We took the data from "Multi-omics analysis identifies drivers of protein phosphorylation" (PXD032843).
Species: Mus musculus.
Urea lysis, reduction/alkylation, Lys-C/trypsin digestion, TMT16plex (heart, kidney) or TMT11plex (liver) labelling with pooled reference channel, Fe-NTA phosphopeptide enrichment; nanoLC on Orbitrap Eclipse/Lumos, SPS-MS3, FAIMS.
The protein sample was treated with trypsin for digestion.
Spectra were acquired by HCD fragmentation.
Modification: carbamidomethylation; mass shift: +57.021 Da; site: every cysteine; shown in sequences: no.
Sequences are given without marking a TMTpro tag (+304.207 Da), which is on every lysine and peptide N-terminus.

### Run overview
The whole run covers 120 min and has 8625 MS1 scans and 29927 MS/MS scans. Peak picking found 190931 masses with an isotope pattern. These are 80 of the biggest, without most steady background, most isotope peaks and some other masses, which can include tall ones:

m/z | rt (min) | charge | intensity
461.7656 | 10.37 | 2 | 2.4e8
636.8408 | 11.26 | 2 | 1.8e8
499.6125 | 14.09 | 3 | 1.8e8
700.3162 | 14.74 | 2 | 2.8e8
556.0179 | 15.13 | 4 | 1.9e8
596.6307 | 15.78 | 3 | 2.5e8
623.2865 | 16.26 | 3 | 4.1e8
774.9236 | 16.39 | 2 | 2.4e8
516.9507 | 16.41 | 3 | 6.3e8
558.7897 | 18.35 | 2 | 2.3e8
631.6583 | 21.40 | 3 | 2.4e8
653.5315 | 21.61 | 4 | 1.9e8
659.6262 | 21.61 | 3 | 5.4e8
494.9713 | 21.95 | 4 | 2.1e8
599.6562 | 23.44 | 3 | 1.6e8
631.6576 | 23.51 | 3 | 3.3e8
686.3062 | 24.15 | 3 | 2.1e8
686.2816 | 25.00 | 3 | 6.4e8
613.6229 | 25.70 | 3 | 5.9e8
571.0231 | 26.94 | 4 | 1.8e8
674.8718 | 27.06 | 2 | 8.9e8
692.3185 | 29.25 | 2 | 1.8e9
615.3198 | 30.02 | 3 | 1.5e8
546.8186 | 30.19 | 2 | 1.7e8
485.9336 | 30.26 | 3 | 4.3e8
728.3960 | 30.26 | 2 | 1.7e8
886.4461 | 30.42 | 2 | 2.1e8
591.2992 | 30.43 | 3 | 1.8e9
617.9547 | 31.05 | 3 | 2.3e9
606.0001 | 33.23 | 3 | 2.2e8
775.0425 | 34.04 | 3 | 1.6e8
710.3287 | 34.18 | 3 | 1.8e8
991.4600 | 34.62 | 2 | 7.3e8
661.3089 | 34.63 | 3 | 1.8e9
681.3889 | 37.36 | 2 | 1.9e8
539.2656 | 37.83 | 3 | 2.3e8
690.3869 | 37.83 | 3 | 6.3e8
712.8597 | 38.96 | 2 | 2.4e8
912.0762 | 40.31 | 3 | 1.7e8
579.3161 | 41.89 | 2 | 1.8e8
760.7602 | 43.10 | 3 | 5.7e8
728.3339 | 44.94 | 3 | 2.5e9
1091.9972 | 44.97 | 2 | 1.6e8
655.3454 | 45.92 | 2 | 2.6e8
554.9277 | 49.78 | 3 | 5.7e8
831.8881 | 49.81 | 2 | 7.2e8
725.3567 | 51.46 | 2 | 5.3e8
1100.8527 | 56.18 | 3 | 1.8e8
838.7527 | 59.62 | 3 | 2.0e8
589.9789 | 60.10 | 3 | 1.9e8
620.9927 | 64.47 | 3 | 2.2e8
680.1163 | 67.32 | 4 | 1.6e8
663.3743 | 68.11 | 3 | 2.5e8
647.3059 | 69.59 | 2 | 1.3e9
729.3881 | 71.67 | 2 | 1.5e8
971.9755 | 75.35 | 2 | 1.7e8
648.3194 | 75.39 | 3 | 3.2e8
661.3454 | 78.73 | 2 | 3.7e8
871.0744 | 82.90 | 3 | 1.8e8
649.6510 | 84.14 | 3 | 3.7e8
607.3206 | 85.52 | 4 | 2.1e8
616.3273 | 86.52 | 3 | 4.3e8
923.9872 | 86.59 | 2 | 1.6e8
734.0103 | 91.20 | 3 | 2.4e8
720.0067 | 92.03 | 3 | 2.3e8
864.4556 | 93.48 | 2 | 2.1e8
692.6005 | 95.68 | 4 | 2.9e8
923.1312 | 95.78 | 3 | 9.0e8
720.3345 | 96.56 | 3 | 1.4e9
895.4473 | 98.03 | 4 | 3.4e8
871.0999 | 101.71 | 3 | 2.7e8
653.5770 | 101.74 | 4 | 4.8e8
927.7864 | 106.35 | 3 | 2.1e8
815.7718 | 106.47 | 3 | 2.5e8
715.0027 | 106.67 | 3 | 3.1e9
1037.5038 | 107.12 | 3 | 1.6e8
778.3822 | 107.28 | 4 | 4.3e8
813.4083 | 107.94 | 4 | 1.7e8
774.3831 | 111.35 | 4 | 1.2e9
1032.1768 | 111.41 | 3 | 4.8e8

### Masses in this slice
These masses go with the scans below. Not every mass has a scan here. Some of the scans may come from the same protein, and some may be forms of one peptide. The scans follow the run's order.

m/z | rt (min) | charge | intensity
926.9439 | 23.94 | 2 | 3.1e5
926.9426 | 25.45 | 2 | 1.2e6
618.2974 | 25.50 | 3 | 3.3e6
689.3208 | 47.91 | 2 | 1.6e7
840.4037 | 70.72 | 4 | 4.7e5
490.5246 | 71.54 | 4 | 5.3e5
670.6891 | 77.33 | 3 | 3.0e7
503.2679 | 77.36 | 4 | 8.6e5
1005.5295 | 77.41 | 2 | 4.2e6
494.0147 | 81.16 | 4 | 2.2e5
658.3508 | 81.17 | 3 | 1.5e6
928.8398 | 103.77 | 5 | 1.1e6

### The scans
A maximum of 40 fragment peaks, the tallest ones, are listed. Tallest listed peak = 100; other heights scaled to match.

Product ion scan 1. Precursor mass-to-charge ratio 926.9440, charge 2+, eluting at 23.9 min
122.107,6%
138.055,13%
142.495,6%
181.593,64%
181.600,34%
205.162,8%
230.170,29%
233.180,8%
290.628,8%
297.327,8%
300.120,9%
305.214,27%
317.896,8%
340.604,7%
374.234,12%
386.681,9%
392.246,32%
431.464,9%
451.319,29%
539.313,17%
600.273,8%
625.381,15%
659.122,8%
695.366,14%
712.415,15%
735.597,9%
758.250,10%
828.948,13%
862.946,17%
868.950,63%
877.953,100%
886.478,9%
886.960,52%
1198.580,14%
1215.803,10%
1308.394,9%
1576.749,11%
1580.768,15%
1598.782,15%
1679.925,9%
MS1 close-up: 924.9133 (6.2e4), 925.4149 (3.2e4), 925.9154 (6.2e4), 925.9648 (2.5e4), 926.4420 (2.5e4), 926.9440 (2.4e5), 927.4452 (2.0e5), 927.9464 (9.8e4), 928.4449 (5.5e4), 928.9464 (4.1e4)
Fragment matches: 451.319 is y1 | 625.381 is y3 | 712.415 is y4 | 886.478 is y6 | 392.246 is b1 | 539.313 is b2 | 695.366 is b4-H3PO4 | 877.953 is prec-H3PO4++ | 305.214 is tag ion
Top candidate: SFSS(ph)SSSSSSSK
Reliability: long shot
Next best: SFS(ph)SSSSSSSSK [long shot]; SFSSSS(ph)SSSSSK [long shot]; SFSSS(ph)SSSSSSK [long shot]

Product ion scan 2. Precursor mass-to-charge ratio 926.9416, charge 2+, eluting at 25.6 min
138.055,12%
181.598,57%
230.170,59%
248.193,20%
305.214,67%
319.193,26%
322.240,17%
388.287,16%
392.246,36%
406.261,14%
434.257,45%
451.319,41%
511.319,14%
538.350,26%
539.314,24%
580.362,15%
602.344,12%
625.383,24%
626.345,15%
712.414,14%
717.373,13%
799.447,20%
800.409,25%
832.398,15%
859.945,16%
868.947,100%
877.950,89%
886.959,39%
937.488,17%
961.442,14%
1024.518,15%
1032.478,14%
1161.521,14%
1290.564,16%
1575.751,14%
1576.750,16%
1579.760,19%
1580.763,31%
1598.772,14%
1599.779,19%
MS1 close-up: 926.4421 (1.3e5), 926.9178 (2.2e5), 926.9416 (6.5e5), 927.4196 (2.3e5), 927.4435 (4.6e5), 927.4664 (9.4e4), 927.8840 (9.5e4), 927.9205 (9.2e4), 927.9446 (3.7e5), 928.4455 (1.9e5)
Fragment matches: 451.319 is y1 | 538.350 is y2 | 625.383 is y3 | 712.414 is y4 | 799.447 is y5 | 392.246 is b1 | 539.314 is b2 | 626.345 is b3 | 800.409 is b5 | 511.319 is a2 | 877.950 is prec-H3PO4++ | 305.214 is tag ion
Top candidate: SFSSSSS(ph)SSSSK
Reliability: toss-up
Next best: SFSSSS(ph)SSSSSK [long shot]; SFSS(ph)SSSSSSSK [long shot]

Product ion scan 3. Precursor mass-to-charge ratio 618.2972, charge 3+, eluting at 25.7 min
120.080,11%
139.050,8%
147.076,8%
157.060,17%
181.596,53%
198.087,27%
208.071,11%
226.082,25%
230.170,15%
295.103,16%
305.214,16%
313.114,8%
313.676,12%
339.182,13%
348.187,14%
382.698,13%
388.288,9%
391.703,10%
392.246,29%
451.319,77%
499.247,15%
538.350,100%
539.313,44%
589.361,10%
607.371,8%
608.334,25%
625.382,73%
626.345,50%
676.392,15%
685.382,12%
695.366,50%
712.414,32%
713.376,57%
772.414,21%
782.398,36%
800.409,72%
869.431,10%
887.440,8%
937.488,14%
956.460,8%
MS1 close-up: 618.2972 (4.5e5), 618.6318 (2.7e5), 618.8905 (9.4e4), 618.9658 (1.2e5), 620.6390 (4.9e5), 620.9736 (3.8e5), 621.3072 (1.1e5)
Fragment matches: 451.319 is y1 | 538.350 is y2 | 625.382 is y3 | 712.414 is y4 | 392.246 is b1 | 539.313 is b2 | 626.345 is b3 | 713.376 is b4 | 800.409 is b5 | 887.440 is b6 | 607.371 is y3-H2O | 608.334 is b3-H2O | 695.366 is b4-H2O | 782.398 is b5-H2O | 869.431 is b6-H2O | 956.460 is b7-H3PO4 | 685.382 is a4 | 772.414 is a5 | 120.080 is immonium F | 305.214 is tag ion
Top candidate: SFSSSSS(ph)SSSSK
Reliability: toss-up
Next best: SFSSSSSS(ph)SSSK [toss-up]

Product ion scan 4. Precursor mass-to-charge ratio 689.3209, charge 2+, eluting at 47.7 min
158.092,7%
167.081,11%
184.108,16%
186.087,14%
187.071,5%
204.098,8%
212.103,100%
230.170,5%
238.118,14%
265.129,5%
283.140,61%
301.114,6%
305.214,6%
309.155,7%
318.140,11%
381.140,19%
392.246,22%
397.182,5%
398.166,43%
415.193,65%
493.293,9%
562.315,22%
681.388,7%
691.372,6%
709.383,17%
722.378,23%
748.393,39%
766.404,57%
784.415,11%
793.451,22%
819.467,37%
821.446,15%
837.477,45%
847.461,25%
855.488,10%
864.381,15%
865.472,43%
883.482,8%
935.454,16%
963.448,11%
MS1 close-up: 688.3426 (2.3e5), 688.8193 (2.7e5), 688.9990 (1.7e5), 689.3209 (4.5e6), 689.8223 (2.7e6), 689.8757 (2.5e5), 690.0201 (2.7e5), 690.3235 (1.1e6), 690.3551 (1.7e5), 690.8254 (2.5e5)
Fragment matches: 204.098 is y2 | 318.140 is y3 | 415.193 is y4 | 392.246 is b1 | 493.293 is b2 | 864.381 is b5 | 963.448 is b6 | 186.087 is y2-H2O | 187.071 is y2-NH3 | 301.114 is y3-NH3 | 397.182 is y4-H2O | 398.166 is y4-NH3 | 562.315 is b3-H3PO4 | 709.383 is b4-H3PO4 | 766.404 is b5-H3PO4 | 865.472 is b6-H3PO4 | 935.454 is a6 | 283.140 is int. PNA | 305.214 is tag ion
Top candidate: STS(ph)FGVPNAN
Reliability: near certain

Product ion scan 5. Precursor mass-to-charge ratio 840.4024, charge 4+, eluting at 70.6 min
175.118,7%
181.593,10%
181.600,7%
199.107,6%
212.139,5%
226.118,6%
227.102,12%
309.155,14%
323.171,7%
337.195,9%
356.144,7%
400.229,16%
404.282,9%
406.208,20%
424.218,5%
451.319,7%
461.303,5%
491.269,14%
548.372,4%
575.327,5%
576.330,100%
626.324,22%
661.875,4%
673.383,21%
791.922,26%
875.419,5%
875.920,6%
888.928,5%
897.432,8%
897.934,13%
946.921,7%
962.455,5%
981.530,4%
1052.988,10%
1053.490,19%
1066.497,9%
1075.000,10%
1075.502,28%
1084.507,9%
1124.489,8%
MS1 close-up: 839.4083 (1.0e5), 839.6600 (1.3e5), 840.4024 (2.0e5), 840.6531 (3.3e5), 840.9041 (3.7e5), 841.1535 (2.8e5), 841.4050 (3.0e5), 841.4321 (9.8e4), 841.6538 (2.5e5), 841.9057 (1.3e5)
Fragment matches: 175.118 is y1 | 400.229 is y3 | 626.324 is y5 | 404.282 is b1 | 461.303 is b2 | 576.330 is b3 | 673.383 is b4 | 897.432 is y16-H3PO4++ | 1075.000 is y19-H3PO4++ | 981.530 is b7-H2O | 199.107 is int. PE-CO | 226.118 is int. PQ | 227.102 is int. PE | 323.171 is int. PPQ | 356.144 is int. PEE | 424.218 is int. PPQT | 897.934 is y16-H3PO4++ 13C
Top candidate: VGDPPQTLPEEPMEVQGAERTS(ph)PEPQR
Reliability: likely
Next best: VGDPPQTLPEEPMEVQGAERT(ph)SPEPQR [long shot]

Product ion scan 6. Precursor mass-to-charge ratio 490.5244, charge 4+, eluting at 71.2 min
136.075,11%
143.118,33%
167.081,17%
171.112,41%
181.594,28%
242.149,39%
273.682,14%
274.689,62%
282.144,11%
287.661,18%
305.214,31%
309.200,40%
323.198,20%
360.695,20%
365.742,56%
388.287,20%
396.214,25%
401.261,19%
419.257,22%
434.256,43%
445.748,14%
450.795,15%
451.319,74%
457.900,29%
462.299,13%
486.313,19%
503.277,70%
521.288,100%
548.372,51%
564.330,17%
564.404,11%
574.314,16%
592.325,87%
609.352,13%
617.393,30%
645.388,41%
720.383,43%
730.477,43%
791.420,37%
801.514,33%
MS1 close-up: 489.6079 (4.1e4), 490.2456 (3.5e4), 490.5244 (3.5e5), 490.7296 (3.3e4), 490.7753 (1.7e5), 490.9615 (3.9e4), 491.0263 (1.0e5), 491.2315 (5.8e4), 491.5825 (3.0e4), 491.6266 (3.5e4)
Fragment matches: 451.319 is y1 | 548.372 is y2 | 274.689 is y2++ | 434.256 is b1 | 521.288 is b2 | 592.325 is b3 | 720.383 is b4 | 791.420 is b5 | 617.393 is y3-H3PO4 | 309.200 is y3-H3PO4++ | 730.477 is y4-H3PO4 | 365.742 is y4-H3PO4++ | 801.514 is y5-H3PO4 | 401.261 is y5-H3PO4++ | 450.795 is y6-H3PO4++ | 486.313 is y7-H3PO4++ | 503.277 is b2-H2O | 574.314 is b3-H2O | 564.330 is a3 | 143.118 is int. AV-CO | 171.112 is int. AV | 242.149 is int. AVA | 305.214 is tag ion
Top candidate: ESAQAVAVALS(ph)PK
Reliability: near certain

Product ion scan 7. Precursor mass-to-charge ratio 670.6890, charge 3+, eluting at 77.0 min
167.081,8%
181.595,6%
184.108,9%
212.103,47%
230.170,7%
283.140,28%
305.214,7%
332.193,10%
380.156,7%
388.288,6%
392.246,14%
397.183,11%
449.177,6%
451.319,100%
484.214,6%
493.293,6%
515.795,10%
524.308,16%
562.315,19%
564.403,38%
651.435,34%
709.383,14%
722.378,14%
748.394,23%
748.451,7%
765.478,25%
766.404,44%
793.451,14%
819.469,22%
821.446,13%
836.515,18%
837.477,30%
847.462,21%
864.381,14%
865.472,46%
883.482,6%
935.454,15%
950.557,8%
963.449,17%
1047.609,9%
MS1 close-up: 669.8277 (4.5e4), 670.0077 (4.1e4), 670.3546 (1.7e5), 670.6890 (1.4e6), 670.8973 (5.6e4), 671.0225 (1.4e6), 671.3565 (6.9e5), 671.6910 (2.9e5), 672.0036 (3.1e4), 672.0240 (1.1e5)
Compared with scan 4, the neutral mass is about 632.42 Da heavier. Shared peaks include that scan's b1, b2, b5 and b6. Shifted by that mass: scan 4's y2 to 836.515 (y5 here), y3 to 950.557 (y6 here), y4 to 1047.609 (y7 here).
Fragment matches: 451.319 is y1 | 564.403 is y2 | 651.435 is y3 | 765.478 is y4 | 836.515 is y5 | 950.557 is y6 | 1047.609 is y7 | 524.308 is y7++ | 392.246 is b1 | 493.293 is b2 | 864.381 is b5 | 963.449 is b6 | 748.451 is y4-NH3 | 515.795 is y7-NH3++ | 562.315 is b3-H3PO4 | 709.383 is b4-H3PO4 | 766.404 is b5-H3PO4 | 865.472 is b6-H3PO4 | 935.454 is a6 | 184.108 is int. PN-CO | 212.103 is int. PN | 283.140 is int. PNA | 397.183 is int. PNAN | 484.214 is int. PNANS | 305.214 is tag ion
Top candidate: STS(ph)FGVPNANSIK
Reliability: near certain

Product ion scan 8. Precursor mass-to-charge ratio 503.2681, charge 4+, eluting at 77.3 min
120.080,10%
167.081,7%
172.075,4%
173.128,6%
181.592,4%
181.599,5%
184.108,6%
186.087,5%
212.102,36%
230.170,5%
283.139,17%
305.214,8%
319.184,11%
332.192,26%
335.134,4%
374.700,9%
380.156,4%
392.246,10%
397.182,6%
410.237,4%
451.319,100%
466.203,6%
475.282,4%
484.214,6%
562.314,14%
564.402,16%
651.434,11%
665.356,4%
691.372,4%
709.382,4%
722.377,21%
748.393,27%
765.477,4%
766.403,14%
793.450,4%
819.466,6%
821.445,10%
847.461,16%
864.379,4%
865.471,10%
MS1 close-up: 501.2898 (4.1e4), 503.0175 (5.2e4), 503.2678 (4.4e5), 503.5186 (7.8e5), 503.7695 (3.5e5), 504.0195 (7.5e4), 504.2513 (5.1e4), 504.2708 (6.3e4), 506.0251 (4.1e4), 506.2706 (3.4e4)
The same neutral mass as scan 7, at another charge and at about the same time. A modification may sit on another residue here, which would move the fragments between the two sites. Recurring here: that scan's b1, b5, y1, y2, y3 and y4.
Fragment matches: 451.319 is y1 | 564.402 is y2 | 651.434 is y3 | 765.477 is y4 | 392.246 is b1 | 864.379 is b5 | 475.282 is b2-H3PO4 | 562.314 is b3-H3PO4 | 709.382 is b4-H3PO4 | 766.403 is b5-H3PO4 | 865.471 is b6-H3PO4 | 184.108 is int. PN-CO | 186.087 is int. NA | 212.102 is int. PN | 283.139 is int. PNA | 397.182 is int. PNAN | 484.214 is int. PNANS | 120.080 is immonium F | 305.214 is tag ion
Top candidate: ST(ph)SFGVPNANSIK
Reliability: toss-up
Next best: STS(ph)FGVPNANSIK [toss-up]

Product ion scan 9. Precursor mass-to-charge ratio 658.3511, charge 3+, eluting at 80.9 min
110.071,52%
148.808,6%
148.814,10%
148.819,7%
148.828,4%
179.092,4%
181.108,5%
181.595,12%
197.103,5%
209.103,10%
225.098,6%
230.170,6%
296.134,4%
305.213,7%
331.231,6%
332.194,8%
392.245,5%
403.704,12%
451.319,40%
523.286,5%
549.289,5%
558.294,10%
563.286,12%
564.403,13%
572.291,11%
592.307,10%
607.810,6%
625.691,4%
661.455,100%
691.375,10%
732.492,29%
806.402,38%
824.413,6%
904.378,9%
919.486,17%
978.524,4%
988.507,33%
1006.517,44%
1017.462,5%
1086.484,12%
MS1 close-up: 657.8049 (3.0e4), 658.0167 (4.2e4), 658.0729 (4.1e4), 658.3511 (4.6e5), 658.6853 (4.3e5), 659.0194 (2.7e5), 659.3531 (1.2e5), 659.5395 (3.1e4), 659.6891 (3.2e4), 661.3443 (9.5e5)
Fragment matches: 451.319 is y1 | 564.403 is y2 | 661.455 is y3 | 331.231 is y3++ | 732.492 is y4 | 392.245 is b1 | 523.286 is b2 | 904.378 is b5 | 1017.462 is b6 | 592.307 is b3-H3PO4 | 691.375 is b4-H3PO4 | 806.402 is b5-H3PO4 | 919.486 is b6-H3PO4 | 1006.517 is b7-H3PO4 | 1086.484 is b7-H2O | 572.291 is b8-H3PO4++ | 607.810 is b9-H3PO4++ | 625.691 is prec-H3PO4+++ | 181.108 is int. HA-CO | 197.103 is int. SH-CO | 209.103 is int. HA | 225.098 is int. SH | 296.134 is int. SHA | 110.071 is immonium H | 305.213 is tag ion
Top candidate: SMS(ph)VDLSHAPLK
Reliability: near certain

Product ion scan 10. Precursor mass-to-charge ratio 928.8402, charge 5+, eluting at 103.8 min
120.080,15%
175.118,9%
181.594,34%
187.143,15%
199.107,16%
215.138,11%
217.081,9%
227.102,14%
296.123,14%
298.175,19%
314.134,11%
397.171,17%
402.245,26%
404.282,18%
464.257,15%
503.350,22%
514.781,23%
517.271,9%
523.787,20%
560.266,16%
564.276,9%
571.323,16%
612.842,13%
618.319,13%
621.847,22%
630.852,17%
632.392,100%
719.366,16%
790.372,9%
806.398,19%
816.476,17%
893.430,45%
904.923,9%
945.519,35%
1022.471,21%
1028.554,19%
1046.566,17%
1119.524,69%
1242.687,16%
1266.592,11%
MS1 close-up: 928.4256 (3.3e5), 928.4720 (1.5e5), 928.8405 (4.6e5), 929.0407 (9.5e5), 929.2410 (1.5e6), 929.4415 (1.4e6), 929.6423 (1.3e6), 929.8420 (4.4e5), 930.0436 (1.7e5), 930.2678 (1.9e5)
Fragment matches: 175.118 is y1 | 402.245 is y3 | 517.271 is y4 | 618.319 is y5 | 719.366 is y6 | 806.398 is y7 | 893.430 is y8 | 1022.471 is y9 | 1119.524 is y10 | 560.266 is y10++ | 1266.592 is y11 | 404.282 is b1 | 503.350 is b2 | 632.392 is b3 | 816.476 is b5 | 945.519 is b6 | 1046.566 is b7 | 1028.554 is b7-H2O | 1242.687 is b9-H2O | 187.143 is int. TL-CO | 199.107 is int. TP | 215.138 is int. TL | 217.081 is int. SE | 227.102 is int. EP | 296.123 is int. EPS-H2O | 314.134 is int. EPS | 564.276 is int. PTEVH | 120.080 is immonium F
Top candidate: VVEPSETLTIVSETPTEVHPEPS(ph)PSTMDFPESSTTDVQR
Reliability: toss-up
Next best: VVEPSETLTIVSETPTEVHPEPSPS(ph)TMDFPESSTTDVQR [long shot]; VVEPSETLTIVSET(ph)PTEVHPEPSPSTMDFPESSTTDVQR [long shot]; VVEPSETLTIVSETPTEVHPEPSPST(ph)MDFPESSTTDVQR [long shot]

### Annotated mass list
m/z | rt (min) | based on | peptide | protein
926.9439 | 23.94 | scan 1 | SFSS(ph)SSSSSSSK (site uncertain) | Smtn
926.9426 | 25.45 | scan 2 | SFSSSSS(ph)SSSSK (site uncertain) | Smtn
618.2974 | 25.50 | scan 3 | SFSSSSS(ph)SSSSK (site uncertain) | Smtn
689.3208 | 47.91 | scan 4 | STS(ph)FGVPNAN | Smtn
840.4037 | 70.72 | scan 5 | VGDPPQTLPEEPMEVQGAERTS(ph)PEPQR (site uncertain) | Bag6
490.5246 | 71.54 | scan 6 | ESAQAVAVALS(ph)PK | Son
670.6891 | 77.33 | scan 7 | STS(ph)FGVPNANSIK | Smtn
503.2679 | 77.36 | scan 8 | ST(ph)SFGVPNANSIK (site uncertain) | Smtn
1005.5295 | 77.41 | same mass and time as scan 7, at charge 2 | STS(ph)FGVPNANSIK | Smtn
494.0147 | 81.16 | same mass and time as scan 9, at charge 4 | SMS(ph)VDLSHAPLK | Bltp3b
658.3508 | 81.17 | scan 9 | SMS(ph)VDLSHAPLK | Bltp3b
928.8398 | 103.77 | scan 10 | VVEPSETLTIVSETPTEVHPEPS(ph)PSTMDFPESSTTDVQR (only a guess) | Son, if the peptide is right

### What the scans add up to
- Scans 1, 2, 3, 4, 7 and 8: 3 peptides of Smoothelin (Smtn, A0AAQ4VMU7). These scans cover residues 312-323 and 397-409 of its 522 residues.